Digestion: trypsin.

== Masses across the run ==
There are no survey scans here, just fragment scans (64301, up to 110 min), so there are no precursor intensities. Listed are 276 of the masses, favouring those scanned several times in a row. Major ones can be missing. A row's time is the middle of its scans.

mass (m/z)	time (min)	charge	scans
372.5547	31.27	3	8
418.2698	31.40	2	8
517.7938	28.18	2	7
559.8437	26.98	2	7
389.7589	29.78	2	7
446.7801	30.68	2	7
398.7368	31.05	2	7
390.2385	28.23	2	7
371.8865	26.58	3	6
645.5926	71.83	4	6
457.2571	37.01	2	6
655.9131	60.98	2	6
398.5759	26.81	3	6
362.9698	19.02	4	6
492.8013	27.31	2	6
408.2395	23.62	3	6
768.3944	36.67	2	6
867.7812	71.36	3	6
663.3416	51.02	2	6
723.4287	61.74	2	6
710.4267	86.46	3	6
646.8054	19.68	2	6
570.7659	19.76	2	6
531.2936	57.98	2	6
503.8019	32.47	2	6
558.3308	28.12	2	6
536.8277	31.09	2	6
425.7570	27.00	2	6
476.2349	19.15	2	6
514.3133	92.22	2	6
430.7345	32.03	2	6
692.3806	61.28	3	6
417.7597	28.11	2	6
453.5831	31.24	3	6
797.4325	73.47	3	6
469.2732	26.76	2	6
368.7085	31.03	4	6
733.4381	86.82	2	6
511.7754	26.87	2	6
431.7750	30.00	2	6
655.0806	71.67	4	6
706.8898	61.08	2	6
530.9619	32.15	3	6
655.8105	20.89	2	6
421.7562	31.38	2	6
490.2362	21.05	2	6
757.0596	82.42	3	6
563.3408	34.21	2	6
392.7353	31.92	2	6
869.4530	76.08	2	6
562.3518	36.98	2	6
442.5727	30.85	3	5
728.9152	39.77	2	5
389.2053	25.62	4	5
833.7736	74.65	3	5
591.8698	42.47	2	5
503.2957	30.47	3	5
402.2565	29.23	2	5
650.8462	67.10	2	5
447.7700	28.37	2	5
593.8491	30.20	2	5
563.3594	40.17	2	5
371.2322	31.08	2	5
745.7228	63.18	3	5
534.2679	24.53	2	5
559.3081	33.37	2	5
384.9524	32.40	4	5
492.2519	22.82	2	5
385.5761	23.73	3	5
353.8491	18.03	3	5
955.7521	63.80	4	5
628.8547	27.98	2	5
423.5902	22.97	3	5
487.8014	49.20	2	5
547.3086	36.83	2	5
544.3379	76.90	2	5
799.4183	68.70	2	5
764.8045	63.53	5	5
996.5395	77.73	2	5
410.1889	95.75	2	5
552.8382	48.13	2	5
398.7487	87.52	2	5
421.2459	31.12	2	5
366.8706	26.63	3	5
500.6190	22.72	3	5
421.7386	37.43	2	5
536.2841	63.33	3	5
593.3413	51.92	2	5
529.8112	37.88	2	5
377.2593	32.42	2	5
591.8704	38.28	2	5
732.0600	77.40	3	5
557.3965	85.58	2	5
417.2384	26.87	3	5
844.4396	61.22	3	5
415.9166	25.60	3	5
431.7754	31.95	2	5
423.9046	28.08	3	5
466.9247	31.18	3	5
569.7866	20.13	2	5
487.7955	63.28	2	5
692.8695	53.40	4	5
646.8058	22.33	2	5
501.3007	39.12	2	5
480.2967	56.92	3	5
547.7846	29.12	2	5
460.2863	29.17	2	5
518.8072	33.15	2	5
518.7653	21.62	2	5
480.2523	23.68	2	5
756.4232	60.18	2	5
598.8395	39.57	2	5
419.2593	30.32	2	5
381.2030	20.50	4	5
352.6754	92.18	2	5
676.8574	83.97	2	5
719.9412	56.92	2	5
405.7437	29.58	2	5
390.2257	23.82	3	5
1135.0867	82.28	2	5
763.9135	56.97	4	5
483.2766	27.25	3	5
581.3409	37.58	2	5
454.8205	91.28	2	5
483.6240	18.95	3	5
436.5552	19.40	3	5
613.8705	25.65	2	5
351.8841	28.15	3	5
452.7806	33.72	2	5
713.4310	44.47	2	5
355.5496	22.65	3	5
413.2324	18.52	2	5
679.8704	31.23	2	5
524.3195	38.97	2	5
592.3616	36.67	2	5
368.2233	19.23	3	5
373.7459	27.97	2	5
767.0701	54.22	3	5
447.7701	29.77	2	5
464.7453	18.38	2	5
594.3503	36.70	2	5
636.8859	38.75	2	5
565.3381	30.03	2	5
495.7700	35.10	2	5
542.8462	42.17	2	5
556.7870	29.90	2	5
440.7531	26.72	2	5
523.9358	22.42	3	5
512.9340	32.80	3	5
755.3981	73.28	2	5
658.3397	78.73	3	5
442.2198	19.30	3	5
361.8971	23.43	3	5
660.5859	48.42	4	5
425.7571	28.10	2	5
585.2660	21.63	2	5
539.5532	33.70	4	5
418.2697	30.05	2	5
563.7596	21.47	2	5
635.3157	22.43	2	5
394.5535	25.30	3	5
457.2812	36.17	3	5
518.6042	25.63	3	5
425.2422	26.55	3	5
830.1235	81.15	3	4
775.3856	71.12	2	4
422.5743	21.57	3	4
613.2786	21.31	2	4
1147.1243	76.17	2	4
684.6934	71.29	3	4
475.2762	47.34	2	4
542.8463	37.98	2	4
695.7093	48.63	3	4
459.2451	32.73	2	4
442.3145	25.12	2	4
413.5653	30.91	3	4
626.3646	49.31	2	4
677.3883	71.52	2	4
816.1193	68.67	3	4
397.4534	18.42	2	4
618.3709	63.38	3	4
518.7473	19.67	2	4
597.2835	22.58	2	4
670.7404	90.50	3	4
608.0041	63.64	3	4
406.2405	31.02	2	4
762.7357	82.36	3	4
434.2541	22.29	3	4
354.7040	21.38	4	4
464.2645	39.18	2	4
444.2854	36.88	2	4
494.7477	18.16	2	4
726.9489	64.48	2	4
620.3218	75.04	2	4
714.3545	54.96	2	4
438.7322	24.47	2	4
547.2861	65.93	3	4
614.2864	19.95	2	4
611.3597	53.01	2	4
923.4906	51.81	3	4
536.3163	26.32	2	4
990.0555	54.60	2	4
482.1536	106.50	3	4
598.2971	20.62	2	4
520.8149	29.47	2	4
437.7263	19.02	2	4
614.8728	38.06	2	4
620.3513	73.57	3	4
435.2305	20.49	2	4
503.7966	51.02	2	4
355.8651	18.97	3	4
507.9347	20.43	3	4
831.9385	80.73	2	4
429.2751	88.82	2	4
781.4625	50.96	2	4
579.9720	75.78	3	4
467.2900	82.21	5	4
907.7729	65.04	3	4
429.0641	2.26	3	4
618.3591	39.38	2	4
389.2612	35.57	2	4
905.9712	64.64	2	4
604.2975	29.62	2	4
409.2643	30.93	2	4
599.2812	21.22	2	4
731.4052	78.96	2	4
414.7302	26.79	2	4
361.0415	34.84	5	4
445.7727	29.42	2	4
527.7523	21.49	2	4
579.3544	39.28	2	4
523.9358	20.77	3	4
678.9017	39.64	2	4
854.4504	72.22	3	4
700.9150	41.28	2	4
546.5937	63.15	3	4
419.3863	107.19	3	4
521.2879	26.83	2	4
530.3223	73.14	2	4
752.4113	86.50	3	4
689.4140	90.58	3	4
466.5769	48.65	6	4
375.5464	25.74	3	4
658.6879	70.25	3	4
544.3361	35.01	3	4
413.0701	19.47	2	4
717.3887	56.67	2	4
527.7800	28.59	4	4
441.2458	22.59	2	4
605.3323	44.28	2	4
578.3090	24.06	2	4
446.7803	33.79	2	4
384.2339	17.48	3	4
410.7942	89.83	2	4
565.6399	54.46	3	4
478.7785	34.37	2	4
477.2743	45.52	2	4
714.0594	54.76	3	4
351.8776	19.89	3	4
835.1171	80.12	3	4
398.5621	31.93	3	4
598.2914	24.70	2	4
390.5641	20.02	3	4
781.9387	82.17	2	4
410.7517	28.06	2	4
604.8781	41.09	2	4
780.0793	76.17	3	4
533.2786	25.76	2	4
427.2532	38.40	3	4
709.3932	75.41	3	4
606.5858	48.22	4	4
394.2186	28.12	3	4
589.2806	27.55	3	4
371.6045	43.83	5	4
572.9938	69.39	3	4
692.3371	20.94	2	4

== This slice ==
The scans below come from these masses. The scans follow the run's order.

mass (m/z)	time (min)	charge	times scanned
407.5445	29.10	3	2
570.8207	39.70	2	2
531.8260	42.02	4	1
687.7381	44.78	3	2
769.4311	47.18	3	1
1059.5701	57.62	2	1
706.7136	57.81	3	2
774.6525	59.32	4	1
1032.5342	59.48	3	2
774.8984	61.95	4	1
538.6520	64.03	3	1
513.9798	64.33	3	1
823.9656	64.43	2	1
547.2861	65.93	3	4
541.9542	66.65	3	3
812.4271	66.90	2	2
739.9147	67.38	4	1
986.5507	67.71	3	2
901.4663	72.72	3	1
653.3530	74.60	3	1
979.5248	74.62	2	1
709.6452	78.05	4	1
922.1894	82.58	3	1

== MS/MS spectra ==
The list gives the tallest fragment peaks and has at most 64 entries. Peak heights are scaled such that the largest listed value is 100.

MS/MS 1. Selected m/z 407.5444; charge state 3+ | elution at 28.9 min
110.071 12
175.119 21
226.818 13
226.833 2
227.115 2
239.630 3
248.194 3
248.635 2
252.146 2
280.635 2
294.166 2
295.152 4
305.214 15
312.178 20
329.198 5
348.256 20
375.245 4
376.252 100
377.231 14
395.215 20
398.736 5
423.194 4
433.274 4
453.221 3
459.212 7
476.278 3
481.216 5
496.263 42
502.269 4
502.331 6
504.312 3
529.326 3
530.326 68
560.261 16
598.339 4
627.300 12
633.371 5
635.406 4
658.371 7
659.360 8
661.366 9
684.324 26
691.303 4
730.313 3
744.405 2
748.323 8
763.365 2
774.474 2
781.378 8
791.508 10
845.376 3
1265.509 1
First choice: [+304.2071]-APGMTM[+15.9949]HR, confident
Peak assignments: [(376.252, "b1"), (530.326, "b3"), (496.263, "y4-CH4SO"), (684.324, "y6-CH4SO"), (175.119, "y1"), (395.215, "y3-CH4SO"), (348.256, "a1"), (312.178, "y2"), (560.261, "y4"), (305.214, "cleaved tag"), (627.300, "y5-CH4SO"), (110.071, "immonium H"), (661.366, "b4"), (781.378, "y7-CH4SO"), (748.323, "y6"), (459.212, "y3"), (502.331, "a3"), (633.371, "a4"), (295.152, "y2-NH3"), (423.194, "y7 2+"), (691.303, "y5"), (845.376, "y7"), (730.313, "y6-H2O"), (280.635, "y4 2+"), (294.166, "y2-H2O"), (248.635, "y4-CH4SO 2+"), (744.405, "b5-H2O")]

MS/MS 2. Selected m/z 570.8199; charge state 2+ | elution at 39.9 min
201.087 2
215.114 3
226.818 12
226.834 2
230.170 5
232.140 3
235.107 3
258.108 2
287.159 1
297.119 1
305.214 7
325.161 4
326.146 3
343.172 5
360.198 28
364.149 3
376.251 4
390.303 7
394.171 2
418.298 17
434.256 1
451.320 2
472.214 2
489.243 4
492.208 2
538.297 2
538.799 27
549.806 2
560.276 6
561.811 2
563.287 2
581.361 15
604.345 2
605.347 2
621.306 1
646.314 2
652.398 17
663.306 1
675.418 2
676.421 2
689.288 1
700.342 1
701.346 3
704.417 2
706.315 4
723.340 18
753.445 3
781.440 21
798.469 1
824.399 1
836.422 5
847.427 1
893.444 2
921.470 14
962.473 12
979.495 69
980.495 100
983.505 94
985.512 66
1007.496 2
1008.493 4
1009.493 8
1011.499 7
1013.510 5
First choice: [+304.2071]-IYAEQGR, confident
Peak assignments: [(360.198, "y3"), (781.440, "b4"), (723.340, "y6"), (418.298, "b1"), (652.398, "b3"), (581.361, "b2"), (305.214, "cleaved tag"), (390.303, "a1"), (560.276, "y5"), (343.172, "y3-NH3"), (706.315, "y6-NH3"), (489.243, "y4"), (215.114, "y2-NH3"), (364.149, "int(YAE)"), (753.445, "a4"), (232.140, "y2"), (492.208, "int(YAEQ)"), (561.811, "p-H2O 2+"), (472.214, "y4-NH3")]

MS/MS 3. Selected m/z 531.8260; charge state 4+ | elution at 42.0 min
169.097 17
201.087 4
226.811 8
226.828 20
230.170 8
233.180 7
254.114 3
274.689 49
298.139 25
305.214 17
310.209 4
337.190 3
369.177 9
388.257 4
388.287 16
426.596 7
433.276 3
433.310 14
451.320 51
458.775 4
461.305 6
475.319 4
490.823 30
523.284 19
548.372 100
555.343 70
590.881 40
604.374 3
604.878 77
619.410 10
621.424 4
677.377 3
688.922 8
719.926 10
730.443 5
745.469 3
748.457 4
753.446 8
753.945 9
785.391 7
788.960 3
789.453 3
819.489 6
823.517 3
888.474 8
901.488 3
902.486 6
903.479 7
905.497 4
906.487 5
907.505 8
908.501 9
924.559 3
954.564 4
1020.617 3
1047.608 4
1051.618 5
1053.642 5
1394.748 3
First choice: [+304.2071]-KK[+304.2071]DEVPAEAPK[+304.2071], fairly confident; else K[+304.2071]K[+304.2071]DEVPAEAPK[+304.2071], doubtful
Positional isomers that this scan does not fully resolve.
Peak assignments (first sequence): [(548.372, "y2"), (604.878, "b5 2+"), (555.343, "b4 2+"), (451.320, "y1"), (274.689, "y2 2+"), (490.823, "b3 2+"), (298.139, "int(PAE)"), (169.097, "int(PA)"), (305.214, "cleaved tag"), (433.310, "b1"), (619.410, "y3"), (753.945, "b8 2+ isotope"), (369.177, "int(PAEA)"), (688.922, "b7 2+"), (753.446, "b8 2+"), (819.489, "y5"), (730.443, "y4-H2O"), (201.087, "int(AE)"), (748.457, "y4"), (310.209, "y3 2+"), (458.775, "y6 2+"), (677.377, "int(K[+304.2071]DE)"), (788.960, "b9 2+")]

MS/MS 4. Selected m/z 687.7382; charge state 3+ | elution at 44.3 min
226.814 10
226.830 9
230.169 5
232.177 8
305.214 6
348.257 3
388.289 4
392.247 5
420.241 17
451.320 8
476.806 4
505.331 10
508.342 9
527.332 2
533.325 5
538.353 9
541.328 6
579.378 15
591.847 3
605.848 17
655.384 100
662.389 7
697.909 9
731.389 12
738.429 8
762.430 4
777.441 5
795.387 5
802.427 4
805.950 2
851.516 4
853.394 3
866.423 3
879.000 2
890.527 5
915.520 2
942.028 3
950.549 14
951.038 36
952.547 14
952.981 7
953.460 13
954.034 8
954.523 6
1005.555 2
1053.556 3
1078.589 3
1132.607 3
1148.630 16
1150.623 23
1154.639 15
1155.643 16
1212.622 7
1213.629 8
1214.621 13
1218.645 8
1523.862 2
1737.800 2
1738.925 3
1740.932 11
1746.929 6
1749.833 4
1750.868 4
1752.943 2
First choice: [+304.2071]-K[+304.2071]SQEEIAESK[+304.2071], fairly confident
Peak assignments: [(605.848, "b5 2+"), (538.353, "y2"), (697.909, "b7 2+"), (451.320, "y1"), (738.429, "y4"), (662.389, "b6 2+"), (541.328, "b4 2+"), (305.214, "cleaved tag"), (762.430, "b8 2+"), (476.806, "b3 2+"), (851.516, "y5"), (1523.862, "b8"), (805.950, "b9 2+")]

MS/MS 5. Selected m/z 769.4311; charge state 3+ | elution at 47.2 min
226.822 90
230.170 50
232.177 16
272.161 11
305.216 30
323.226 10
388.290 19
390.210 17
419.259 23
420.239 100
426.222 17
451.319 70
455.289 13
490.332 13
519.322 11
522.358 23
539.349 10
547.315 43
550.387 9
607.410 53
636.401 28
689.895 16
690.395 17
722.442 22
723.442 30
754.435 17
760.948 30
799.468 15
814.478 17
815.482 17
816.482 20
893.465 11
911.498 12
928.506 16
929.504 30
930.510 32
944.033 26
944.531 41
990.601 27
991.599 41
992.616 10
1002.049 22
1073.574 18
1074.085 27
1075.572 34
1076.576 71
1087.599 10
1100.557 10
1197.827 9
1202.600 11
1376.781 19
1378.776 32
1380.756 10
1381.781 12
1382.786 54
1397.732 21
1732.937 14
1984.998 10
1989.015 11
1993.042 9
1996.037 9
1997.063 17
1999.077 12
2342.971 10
First choice: [+304.2071]-N[+0.9840]GK[+304.2071]PVTGDEYNAK[+304.2071], confident
Peak assignments: [(420.239, "b1"), (451.319, "y1"), (944.531, "y12 2+ isotope"), (1378.776, "b8"), (305.216, "cleaved tag"), (636.401, "y3"), (944.033, "y12 2+"), (522.358, "y2"), (1397.732, "y10"), (690.395, "b8 2+ isotope"), (689.895, "b8 2+"), (928.506, "y5"), (799.468, "y4"), (455.289, "b3 2+"), (1100.557, "y7")]

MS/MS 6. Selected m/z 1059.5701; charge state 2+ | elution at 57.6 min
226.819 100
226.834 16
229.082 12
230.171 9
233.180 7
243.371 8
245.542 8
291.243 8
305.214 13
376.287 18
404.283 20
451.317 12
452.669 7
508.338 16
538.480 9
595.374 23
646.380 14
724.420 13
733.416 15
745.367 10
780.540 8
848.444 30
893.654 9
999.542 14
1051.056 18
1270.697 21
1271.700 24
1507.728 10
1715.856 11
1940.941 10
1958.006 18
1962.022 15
First choice: [+304.2071]-VNQSN[+0.9840]GTIQFESGK[+304.2071], fairly confident
Peak assignments: [(848.444, "b5"), (1271.700, "y9 isotope"), (595.374, "y3"), (1270.697, "y9"), (404.283, "b1"), (376.287, "a1"), (1051.056, "p-NH3 2+"), (508.338, "y2"), (733.416, "b4"), (646.380, "b3"), (999.542, "y6"), (724.420, "y4"), (305.214, "cleaved tag"), (451.317, "y1")]

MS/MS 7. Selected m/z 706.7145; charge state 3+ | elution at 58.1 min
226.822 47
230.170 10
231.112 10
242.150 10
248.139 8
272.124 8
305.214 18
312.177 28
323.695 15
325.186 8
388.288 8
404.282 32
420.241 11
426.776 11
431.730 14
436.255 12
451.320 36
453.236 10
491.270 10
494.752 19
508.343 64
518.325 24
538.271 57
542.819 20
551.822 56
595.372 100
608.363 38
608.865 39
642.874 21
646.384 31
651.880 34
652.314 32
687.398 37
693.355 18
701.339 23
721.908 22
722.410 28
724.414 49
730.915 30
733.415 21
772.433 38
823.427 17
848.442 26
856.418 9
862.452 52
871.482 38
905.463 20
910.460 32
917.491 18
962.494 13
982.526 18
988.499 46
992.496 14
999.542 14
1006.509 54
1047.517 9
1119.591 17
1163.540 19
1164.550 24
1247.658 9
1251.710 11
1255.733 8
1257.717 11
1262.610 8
Same neutral mass as scan 6, at another charge and at about the same time. Recurring here: that scan's b3, b4, b5, y1, y2, y3, y4 and y6.
First choice: [+304.2071]-VNQSN[+0.9840]GTIQFESGK[+304.2071], confident
Peak assignments: [(595.372, "y3"), (508.343, "y2"), (1006.509, "b7"), (724.414, "y4"), (988.499, "b7-H2O"), (871.482, "y5"), (451.320, "y1"), (404.282, "b1"), (646.384, "b3"), (848.442, "b5"), (518.325, "b2"), (733.415, "b4"), (905.463, "b6"), (305.214, "cleaved tag"), (1119.591, "b8"), (999.542, "y6"), (491.270, "y6-H2O 2+"), (1247.658, "b9")]

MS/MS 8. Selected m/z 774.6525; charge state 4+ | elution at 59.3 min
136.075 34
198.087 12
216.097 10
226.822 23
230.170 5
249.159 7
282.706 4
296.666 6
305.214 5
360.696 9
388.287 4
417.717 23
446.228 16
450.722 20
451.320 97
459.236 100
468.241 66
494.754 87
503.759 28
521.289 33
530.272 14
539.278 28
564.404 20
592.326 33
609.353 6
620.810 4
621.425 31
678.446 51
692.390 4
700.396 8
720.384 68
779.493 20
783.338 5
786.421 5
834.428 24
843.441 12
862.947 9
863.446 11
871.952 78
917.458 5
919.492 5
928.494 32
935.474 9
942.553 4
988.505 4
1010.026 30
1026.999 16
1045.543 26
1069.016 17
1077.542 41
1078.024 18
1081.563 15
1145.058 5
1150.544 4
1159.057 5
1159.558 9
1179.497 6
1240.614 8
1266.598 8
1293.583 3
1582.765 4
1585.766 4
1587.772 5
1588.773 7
First choice: [+304.2071]-TDAQNTAAYIGNGDRAETYTGGLK[+304.2071], confident
Peak assignments: [(451.320, "y1"), (871.952, "y14 2+"), (720.384, "b4"), (678.446, "y4"), (1077.542, "b8"), (136.075, "immonium Y"), (521.289, "b2"), (592.326, "b3"), (928.494, "y15 2+"), (621.425, "y3"), (1010.026, "y16 2+"), (1045.543, "y17 2+"), (834.428, "b5"), (779.493, "y5"), (564.404, "y2"), (1069.016, "b18-NH3 2+"), (1026.999, "b17 2+"), (198.087, "int(NT-H2O)"), (843.441, "y13 2+"), (863.446, "y14-NH3 2+"), (216.097, "int(NT)"), (862.947, "y14-H2O 2+"), (1159.558, "b19 2+ isotope"), (935.474, "b6"), (1266.598, "b22 2+"), (1240.614, "b9"), (700.396, "y10 2+"), (305.214, "cleaved tag"), (1159.057, "b19 2+"), (786.421, "y12 2+"), (919.492, "y15-H2O 2+"), (917.458, "b6-H2O"), (692.390, "a4"), (942.553, "y6"), (282.706, "y2 2+"), (988.505, "b7-H2O"), (1150.544, "b19-NH3 2+")]

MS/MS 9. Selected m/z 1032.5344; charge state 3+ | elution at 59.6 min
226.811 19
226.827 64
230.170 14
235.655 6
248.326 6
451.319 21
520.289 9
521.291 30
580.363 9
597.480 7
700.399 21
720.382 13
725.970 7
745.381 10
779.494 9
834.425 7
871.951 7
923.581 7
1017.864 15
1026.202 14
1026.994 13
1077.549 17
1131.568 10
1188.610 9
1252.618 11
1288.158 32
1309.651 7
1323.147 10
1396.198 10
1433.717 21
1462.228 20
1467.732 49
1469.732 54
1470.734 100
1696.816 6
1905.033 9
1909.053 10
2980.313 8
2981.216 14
Same neutral mass as scan 8, at another charge and at about the same time. The peaks in common include that scan's b4, b5, b8, b17 2+, y1, y5, y10 2+ and y14 2+.
First choice: [+304.2071]-TDAQNTAAYIGNGDRAETYTGGLK[+304.2071], fairly confident
Peak assignments: [(1288.158, "y22 2+"), (521.291, "b2"), (700.399, "y10 2+"), (451.319, "y1"), (1077.549, "b8"), (1026.994, "b17 2+"), (720.382, "b4"), (1252.618, "y21 2+"), (1131.568, "y19 2+"), (1323.147, "b23 2+"), (779.494, "y5"), (1188.610, "y20 2+"), (871.951, "y14 2+"), (834.425, "b5"), (1696.816, "b14")]

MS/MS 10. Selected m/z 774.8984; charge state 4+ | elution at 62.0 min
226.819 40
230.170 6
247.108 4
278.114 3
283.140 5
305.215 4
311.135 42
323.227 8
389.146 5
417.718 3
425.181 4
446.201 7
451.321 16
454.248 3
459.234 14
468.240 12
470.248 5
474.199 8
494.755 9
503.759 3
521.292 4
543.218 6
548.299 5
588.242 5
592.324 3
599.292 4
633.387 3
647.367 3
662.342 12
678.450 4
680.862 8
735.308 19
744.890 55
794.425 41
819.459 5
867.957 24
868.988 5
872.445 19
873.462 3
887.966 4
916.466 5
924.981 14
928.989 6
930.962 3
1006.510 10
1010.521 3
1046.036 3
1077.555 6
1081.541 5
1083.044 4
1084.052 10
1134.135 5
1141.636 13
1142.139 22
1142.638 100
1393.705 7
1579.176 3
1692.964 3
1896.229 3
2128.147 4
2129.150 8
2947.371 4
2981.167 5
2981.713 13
Against scan 9, the neutral mass is about 0.98 Da heavier. Recurring here: that scan's b2, b8 and y1. Moved by the same mass, divided by the ion's charge: that scan's y14 2+ to 872.445.
First choice: [+304.2071]-TDAQNTAAYIGN[+0.9840]GDRAETYTGGLK[+304.2071], leaning
Peak assignments: [(872.445, "y14 2+"), (451.321, "y1"), (1006.510, "b7"), (1393.705, "b11-NH3"), (928.989, "y15 2+"), (1077.555, "b8"), (1081.541, "y18 2+"), (678.450, "y4"), (305.215, "cleaved tag"), (521.292, "b2"), (1046.036, "y17 2+"), (1010.521, "y16 2+"), (592.324, "b3")]

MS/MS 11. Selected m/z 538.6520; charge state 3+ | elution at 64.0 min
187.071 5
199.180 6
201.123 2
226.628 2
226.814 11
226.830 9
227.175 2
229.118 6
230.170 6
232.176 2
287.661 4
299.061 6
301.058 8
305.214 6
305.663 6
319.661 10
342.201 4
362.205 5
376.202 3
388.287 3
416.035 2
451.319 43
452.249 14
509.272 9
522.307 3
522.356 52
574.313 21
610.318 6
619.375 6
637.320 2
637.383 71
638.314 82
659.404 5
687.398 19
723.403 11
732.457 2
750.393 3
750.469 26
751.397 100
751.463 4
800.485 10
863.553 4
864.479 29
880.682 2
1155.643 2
First choice: [+304.2071]-M[+15.9949]GEIIIDAK[+304.2071], confident
Peak assignments: [(751.397, "b4"), (638.314, "b3"), (637.383, "y3"), (522.356, "y2"), (451.319, "y1"), (864.479, "b5"), (750.469, "y4"), (574.313, "b3-CH4SO"), (687.398, "b4-CH4SO"), (452.249, "b1"), (723.403, "a4"), (800.485, "b5-CH4SO"), (509.272, "b2"), (305.214, "cleaved tag"), (610.318, "a3"), (199.180, "int(II-CO)"), (229.118, "int(ID)"), (619.375, "y3-H2O"), (187.071, "int(GE)"), (342.201, "int(IID)"), (863.553, "y5"), (732.457, "y4-H2O"), (201.123, "int(ID-CO)"), (227.175, "int(II)")]

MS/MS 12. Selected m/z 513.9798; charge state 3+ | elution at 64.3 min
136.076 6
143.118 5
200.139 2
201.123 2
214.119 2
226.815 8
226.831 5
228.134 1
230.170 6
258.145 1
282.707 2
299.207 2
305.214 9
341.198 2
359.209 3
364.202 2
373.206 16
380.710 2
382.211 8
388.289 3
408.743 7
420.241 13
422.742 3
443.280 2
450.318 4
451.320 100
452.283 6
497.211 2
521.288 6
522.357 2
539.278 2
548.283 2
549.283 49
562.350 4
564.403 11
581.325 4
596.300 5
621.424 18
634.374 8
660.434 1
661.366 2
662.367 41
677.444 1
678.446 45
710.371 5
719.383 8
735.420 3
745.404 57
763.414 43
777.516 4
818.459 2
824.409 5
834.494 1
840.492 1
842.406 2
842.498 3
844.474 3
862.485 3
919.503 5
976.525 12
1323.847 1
First choice: [+304.2071]-DELTVGGIK[+304.2071], confident
Peak assignments: [(451.320, "y1"), (745.404, "b4-H2O"), (549.283, "b2"), (678.446, "y4"), (763.414, "b4"), (662.367, "b3"), (621.424, "y3"), (420.241, "b1"), (976.525, "b7"), (564.403, "y2"), (305.214, "cleaved tag"), (634.374, "a3"), (521.288, "a2"), (919.503, "b6"), (777.516, "y5"), (735.420, "a4"), (844.474, "b5-H2O"), (862.485, "b5"), (282.707, "y2 2+"), (201.123, "int(TV)"), (214.119, "int(VGG)"), (258.145, "int(TVG)"), (834.494, "a5"), (660.434, "y4-H2O"), (228.134, "int(GGI)")]

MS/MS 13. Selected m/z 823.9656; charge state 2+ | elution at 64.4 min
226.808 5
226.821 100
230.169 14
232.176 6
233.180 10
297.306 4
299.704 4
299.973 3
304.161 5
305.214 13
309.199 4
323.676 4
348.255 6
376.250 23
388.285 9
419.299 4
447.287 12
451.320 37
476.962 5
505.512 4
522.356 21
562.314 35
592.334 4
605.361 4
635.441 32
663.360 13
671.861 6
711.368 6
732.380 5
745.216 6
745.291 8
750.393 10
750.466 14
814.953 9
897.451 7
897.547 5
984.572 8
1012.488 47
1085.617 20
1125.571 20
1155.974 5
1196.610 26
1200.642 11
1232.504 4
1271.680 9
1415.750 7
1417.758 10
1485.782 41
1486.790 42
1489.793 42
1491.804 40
First choice: [+304.2071]-AADTSFDLAK[+304.2071], confident
Peak assignments: [(1012.488, "b7"), (451.320, "y1"), (562.314, "b3"), (635.441, "y3"), (1196.610, "b9"), (376.250, "b1"), (522.356, "y2"), (1125.571, "b8"), (1085.617, "y7"), (750.466, "y4"), (663.360, "b4"), (305.214, "cleaved tag"), (447.287, "b2"), (1200.642, "y8"), (750.393, "b5"), (1271.680, "y9"), (814.953, "p-H2O 2+"), (984.572, "y6"), (348.255, "a1"), (732.380, "b5-H2O")]

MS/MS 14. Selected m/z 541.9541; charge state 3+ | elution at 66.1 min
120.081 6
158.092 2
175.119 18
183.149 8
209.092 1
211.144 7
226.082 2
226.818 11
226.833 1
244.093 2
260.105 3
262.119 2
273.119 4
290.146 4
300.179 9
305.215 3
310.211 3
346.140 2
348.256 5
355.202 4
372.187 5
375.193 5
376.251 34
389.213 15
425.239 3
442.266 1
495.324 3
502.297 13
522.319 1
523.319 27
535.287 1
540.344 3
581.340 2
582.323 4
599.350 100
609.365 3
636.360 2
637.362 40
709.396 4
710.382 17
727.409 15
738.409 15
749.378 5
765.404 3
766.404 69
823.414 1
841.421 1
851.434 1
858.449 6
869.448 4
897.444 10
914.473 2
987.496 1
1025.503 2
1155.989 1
First choice: [+304.2071]-AFNEMQPIVDR, confident
Peak assignments: [(599.350, "y5"), (766.404, "b4"), (637.362, "b3"), (376.251, "b1"), (523.319, "b2"), (175.119, "y1"), (710.382, "y6-NH3"), (389.213, "y3"), (738.409, "a4"), (727.409, "y6"), (502.297, "y4"), (897.444, "b5"), (300.179, "y5 2+"), (183.149, "int(PI-CO)"), (211.144, "int(PI)"), (858.449, "y7"), (120.081, "immonium F"), (749.378, "b4-NH3"), (372.187, "y3-NH3"), (348.256, "a1"), (582.323, "y5-NH3"), (290.146, "y2"), (709.396, "y6-H2O"), (355.202, "y6-H2O 2+"), (869.448, "a5"), (273.119, "y2-NH3"), (495.324, "a2"), (305.215, "cleaved tag"), (260.105, "int(MQ)"), (310.211, "int(PIV)"), (609.365, "a3"), (425.239, "int(PIVD)"), (262.119, "int(FN)"), (158.092, "y1-NH3"), (244.093, "int(NE)"), (226.082, "int(NE-H2O)"), (1025.503, "b6"), (581.340, "y5-H2O"), (987.496, "y8"), (841.421, "y7-NH3")]

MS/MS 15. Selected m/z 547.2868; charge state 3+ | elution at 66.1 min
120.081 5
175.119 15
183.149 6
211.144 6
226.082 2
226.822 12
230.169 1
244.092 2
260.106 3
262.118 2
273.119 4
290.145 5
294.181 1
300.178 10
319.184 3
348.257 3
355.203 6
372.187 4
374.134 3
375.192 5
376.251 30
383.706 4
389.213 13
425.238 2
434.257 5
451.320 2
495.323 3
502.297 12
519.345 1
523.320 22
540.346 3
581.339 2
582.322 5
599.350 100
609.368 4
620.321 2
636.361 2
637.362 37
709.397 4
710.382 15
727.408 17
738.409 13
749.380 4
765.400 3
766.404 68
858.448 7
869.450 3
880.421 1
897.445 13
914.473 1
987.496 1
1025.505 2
Compared with scan 14, this peptide measures about 16.00 Da heavier. The peaks in common include that scan's b4, y1, y2, y3, y4, y5, y5 2+ and y6.
First choice: [+304.2071]-AFNEM[+15.9949]QPIVDR, confident
Peak assignments: [(599.350, "y5"), (766.404, "b4"), (637.362, "b3"), (376.251, "b1"), (523.320, "b2"), (727.408, "y6"), (175.119, "y1"), (710.382, "y6-NH3"), (738.409, "a4"), (389.213, "y3"), (502.297, "y4"), (300.178, "y5 2+"), (183.149, "int(PI-CO)"), (355.203, "y6-H2O 2+"), (211.144, "int(PI)"), (120.081, "immonium F"), (290.145, "y2"), (582.322, "y5-NH3"), (372.187, "y3-NH3"), (749.380, "b4-NH3"), (273.119, "y2-NH3"), (709.397, "y6-H2O"), (609.368, "a3"), (348.257, "a1"), (495.323, "a2"), (244.092, "int(NE)"), (425.238, "int(PIVD)"), (262.118, "int(FN)"), (581.339, "y5-H2O"), (226.082, "int(NE-H2O)")]

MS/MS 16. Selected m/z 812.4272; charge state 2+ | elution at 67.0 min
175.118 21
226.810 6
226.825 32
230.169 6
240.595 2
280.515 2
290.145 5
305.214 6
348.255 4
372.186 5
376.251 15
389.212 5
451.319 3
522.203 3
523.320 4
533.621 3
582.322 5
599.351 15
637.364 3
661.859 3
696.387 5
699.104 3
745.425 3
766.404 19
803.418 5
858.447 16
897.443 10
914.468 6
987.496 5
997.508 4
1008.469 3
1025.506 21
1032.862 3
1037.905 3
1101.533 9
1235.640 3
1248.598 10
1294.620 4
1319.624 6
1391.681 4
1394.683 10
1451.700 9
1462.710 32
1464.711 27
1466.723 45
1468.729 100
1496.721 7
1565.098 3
The same neutral mass as scan 14, in a different charge state. The peaks in common include scan 14's b5, b6, y1, y2, y3, y5, y7 and y8.
First choice: [+304.2071]-AFNEMQPIVDR, confident
Peak assignments: [(175.118, "y1"), (1025.506, "b6"), (766.404, "b4"), (858.447, "y7"), (376.251, "b1"), (599.351, "y5"), (1248.598, "y10"), (897.443, "b5"), (1101.533, "y9"), (305.214, "cleaved tag"), (803.418, "p-H2O 2+"), (372.186, "y3-NH3"), (987.496, "y8"), (290.145, "y2"), (389.212, "y3"), (582.322, "y5-NH3"), (997.508, "a6"), (523.320, "b2"), (348.255, "a1"), (637.364, "b3"), (1008.469, "b6-NH3"), (1235.640, "b8"), (522.203, "int(FNEM)")]

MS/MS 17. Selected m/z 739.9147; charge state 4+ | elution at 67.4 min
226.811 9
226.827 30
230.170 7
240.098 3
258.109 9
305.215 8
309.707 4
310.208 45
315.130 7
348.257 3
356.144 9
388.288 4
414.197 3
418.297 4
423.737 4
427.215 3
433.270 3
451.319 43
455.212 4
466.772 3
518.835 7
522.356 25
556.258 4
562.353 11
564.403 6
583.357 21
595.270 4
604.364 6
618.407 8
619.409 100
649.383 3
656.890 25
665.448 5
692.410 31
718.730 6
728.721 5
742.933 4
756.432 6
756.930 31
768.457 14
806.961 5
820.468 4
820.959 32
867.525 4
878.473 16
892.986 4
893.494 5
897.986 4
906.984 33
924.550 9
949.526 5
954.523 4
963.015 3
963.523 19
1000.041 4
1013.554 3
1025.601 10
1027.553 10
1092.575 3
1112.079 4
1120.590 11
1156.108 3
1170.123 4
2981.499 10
First choice: [+304.2071]-LADK[+304.2071]EFAEQNGLQEGVPAK[+304.2071], fairly confident
Peak assignments: [(619.409, "y3"), (310.208, "y3 2+"), (451.319, "y1"), (820.959, "b9 2+"), (692.410, "b7 2+"), (756.930, "b8 2+"), (656.890, "b6 2+"), (522.356, "y2"), (583.357, "b5 2+"), (562.353, "int(K[+304.2071]E)"), (258.109, "int(EQ)"), (305.215, "cleaved tag"), (518.835, "b4 2+"), (315.130, "int(QEG)"), (604.364, "b3"), (418.297, "b1"), (954.523, "b12-NH3 2+"), (897.986, "b11-NH3 2+"), (240.098, "int(EQ-H2O)"), (414.197, "int(QEGV)")]

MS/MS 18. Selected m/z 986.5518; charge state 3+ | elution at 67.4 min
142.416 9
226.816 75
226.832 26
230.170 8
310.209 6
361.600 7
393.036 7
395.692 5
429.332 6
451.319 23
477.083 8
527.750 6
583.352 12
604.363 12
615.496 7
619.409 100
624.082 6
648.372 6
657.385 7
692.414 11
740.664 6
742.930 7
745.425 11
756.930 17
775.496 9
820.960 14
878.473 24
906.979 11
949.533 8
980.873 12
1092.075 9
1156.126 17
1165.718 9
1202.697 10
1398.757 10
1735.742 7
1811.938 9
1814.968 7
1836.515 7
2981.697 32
Against scan 17, the neutral mass is about 1.00 Da heavier. The peaks in common include that scan's b3, b5 2+, b7 2+, b8 2+, b9 2+, y1, y3 and y3 2+.
First choice: [+304.2071]-LADK[+304.2071]EFAEQN[+0.9840]GLQEGVPAK[+304.2071], confident
Peak assignments: [(619.409, "y3"), (878.473, "b10 2+"), (451.319, "y1"), (756.930, "b8 2+"), (820.960, "b9 2+"), (980.873, "p-NH3 3+"), (583.352, "b5 2+"), (604.363, "b3"), (906.979, "b11 2+"), (692.414, "b7 2+"), (1202.697, "y9"), (1092.075, "b14 2+"), (1165.718, "b5"), (775.496, "y5"), (310.209, "y3 2+"), (648.372, "b6-NH3 2+")]

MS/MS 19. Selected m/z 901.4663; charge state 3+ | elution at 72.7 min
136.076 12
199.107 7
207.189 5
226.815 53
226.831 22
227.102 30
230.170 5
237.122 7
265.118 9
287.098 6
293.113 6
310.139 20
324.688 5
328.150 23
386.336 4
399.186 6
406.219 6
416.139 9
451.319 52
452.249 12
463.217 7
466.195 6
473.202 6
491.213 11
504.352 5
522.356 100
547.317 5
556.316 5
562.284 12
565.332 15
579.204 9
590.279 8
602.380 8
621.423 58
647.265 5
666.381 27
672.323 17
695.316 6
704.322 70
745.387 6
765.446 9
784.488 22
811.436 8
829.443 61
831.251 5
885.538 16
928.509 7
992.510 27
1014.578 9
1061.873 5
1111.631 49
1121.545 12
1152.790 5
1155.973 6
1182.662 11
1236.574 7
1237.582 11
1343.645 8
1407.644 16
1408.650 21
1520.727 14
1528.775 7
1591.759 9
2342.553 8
First choice: [+304.2071]-M[+15.9949]ITYYEDNGIAPETYVAK[+304.2071], confident
Peak assignments: [(522.356, "y2"), (829.443, "b4"), (621.423, "y3"), (451.319, "y1"), (1111.631, "y7"), (227.102, "int(PE)"), (666.381, "b3"), (992.510, "b5"), (328.150, "int(PET)"), (784.488, "y4"), (1408.650, "b9 isotope"), (310.139, "int(PET-H2O)"), (885.538, "y5"), (1407.644, "b9"), (565.332, "b2"), (1520.727, "b10"), (1121.545, "b6"), (452.249, "b1"), (136.076, "immonium Y"), (1182.662, "y8"), (491.213, "int(PETY)"), (1014.578, "y6"), (416.139, "int(EDNG)"), (265.118, "int(TY)"), (1591.759, "b11"), (765.446, "b4-CH4SO"), (602.380, "b3-CH4SO"), (1343.645, "b9-CH4SO"), (811.436, "b4-H2O"), (590.279, "int(PETYV)"), (928.509, "b5-CH4SO"), (237.122, "int(TY-CO)"), (199.107, "int(PE-CO)"), (1236.574, "b7"), (287.098, "int(DNG)"), (293.113, "int(YE)"), (399.186, "int(APET)"), (547.317, "b2-H2O"), (556.316, "y7 2+")]

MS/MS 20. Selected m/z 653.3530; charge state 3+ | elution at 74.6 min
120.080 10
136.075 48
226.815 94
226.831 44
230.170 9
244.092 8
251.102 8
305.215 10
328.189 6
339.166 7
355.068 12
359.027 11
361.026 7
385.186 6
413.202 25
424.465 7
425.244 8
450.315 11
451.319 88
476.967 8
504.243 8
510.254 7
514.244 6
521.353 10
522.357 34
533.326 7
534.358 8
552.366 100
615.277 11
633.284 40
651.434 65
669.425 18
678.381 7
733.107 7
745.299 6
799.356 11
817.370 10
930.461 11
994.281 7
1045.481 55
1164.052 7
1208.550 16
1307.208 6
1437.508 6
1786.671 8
First choice: TPASFEPSIDYVVTK[+304.2071], confident
Peak assignments: [(552.366, "y2"), (451.319, "y1"), (651.434, "y3"), (1045.481, "b10"), (136.075, "immonium Y"), (633.284, "b6"), (413.202, "int(PSID)"), (1208.550, "b11"), (930.461, "b9"), (615.277, "b6-H2O"), (799.356, "b8-H2O"), (120.080, "immonium F"), (305.215, "cleaved tag"), (817.370, "b8"), (504.243, "b5"), (534.358, "y2-H2O"), (339.166, "b4-H2O")]

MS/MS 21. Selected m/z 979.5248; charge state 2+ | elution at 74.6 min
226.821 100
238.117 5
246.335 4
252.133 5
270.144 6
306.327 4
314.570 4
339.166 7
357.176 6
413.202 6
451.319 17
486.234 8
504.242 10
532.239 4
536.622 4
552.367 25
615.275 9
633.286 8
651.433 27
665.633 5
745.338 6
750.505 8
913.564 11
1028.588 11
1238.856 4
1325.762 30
Same neutral mass as scan 20, in a different charge state and at about the same time. Shared peaks include scan 20's b5, b6, y1, y2 and y3.
First choice: TPASFEPSIDYVVTK[+304.2071], confident
Peak assignments: [(1325.762, "y9"), (651.433, "y3"), (552.367, "y2"), (451.319, "y1"), (1028.588, "y6"), (913.564, "y5"), (504.242, "b5"), (615.275, "b6-H2O"), (633.286, "b6"), (486.234, "b5-H2O"), (750.505, "y4"), (339.166, "b4-H2O"), (413.202, "int(PSID)"), (270.144, "b3"), (357.176, "b4"), (252.133, "b3-H2O"), (532.239, "int(PASFE)")]

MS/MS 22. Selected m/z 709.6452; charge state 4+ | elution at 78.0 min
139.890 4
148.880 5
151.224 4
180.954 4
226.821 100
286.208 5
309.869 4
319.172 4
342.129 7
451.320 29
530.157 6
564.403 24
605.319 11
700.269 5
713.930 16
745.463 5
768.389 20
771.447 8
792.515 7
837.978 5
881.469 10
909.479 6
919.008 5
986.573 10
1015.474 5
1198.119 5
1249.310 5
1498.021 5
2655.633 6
First choice: [+304.2071]-GADGYLLK[+304.2071]DM[+15.9949]EPEDLLK[+304.2071], confident
Peak assignments: [(451.320, "y1"), (564.403, "y2"), (768.389, "b5"), (713.930, "b8 2+"), (605.319, "b4"), (881.469, "b6"), (771.447, "b9 2+"), (792.515, "y4"), (342.129, "int(PED)"), (909.479, "b11 2+")]

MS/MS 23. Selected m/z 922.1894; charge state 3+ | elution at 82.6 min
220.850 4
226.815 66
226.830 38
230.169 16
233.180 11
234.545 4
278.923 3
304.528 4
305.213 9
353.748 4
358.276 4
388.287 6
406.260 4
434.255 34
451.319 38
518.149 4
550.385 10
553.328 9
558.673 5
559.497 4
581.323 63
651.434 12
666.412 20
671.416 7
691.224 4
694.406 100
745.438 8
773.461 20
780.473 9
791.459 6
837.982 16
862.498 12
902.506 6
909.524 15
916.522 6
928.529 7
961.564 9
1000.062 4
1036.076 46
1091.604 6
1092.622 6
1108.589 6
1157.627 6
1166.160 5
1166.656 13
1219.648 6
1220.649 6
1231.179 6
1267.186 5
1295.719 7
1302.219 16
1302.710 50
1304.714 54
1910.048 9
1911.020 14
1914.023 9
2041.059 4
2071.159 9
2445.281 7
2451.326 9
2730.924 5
First choice: [+304.2071]-EFIPAVEEGFK[+304.2071]EQ[+0.9840]TVK[+304.2071], confident
Peak assignments: [(694.406, "b3"), (581.323, "b2"), (1036.076, "y13 2+"), (451.319, "y1"), (434.255, "b1"), (773.461, "y8 2+"), (666.412, "a3"), (837.982, "y9 2+"), (909.524, "y5"), (1166.656, "y15 2+ isotope"), (862.498, "b5"), (651.434, "y3"), (550.385, "y2"), (2071.159, "y13"), (305.213, "cleaved tag"), (961.564, "b6"), (780.473, "y4"), (553.328, "a2"), (671.416, "y6 2+"), (928.529, "b11 2+"), (791.459, "b4"), (916.522, "p-NH3 3+"), (1220.649, "b8 isotope"), (902.506, "y10 2+"), (1092.622, "y14 2+"), (1157.627, "b15 2+"), (1219.648, "b8"), (1166.160, "y15 2+"), (406.260, "a1")]

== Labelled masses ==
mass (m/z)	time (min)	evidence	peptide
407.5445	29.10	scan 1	[+304.2071]-APGMTM[+15.9949]HR
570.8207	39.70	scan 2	[+304.2071]-IYAEQGR
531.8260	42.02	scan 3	[+304.2071]-KK[+304.2071]DEVPAEAPK[+304.2071] (site uncertain)
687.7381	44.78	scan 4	[+304.2071]-K[+304.2071]SQEEIAESK[+304.2071]
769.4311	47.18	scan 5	[+304.2071]-N[+0.9840]GK[+304.2071]PVTGDEYNAK[+304.2071]
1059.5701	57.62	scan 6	[+304.2071]-VNQSN[+0.9840]GTIQFESGK[+304.2071]
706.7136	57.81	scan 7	[+304.2071]-VNQSN[+0.9840]GTIQFESGK[+304.2071]
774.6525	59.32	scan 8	[+304.2071]-TDAQNTAAYIGNGDRAETYTGGLK[+304.2071]
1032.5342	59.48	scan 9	[+304.2071]-TDAQNTAAYIGNGDRAETYTGGLK[+304.2071]
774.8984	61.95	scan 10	[+304.2071]-TDAQNTAAYIGN[+0.9840]GDRAETYTGGLK[+304.2071] (uncertain)
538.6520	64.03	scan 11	[+304.2071]-M[+15.9949]GEIIIDAK[+304.2071]
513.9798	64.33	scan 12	[+304.2071]-DELTVGGIK[+304.2071]
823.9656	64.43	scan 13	[+304.2071]-AADTSFDLAK[+304.2071]
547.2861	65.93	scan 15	[+304.2071]-AFNEM[+15.9949]QPIVDR
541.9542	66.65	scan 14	[+304.2071]-AFNEMQPIVDR
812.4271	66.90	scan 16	[+304.2071]-AFNEMQPIVDR
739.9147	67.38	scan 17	[+304.2071]-LADK[+304.2071]EFAEQNGLQEGVPAK[+304.2071]
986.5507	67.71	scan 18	[+304.2071]-LADK[+304.2071]EFAEQN[+0.9840]GLQEGVPAK[+304.2071]
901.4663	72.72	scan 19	[+304.2071]-M[+15.9949]ITYYEDNGIAPETYVAK[+304.2071]
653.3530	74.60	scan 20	TPASFEPSIDYVVTK[+304.2071]
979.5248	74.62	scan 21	TPASFEPSIDYVVTK[+304.2071]
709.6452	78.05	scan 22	[+304.2071]-GADGYLLK[+304.2071]DM[+15.9949]EPEDLLK[+304.2071]
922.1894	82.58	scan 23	[+304.2071]-EFIPAVEEGFK[+304.2071]EQ[+0.9840]TVK[+304.2071]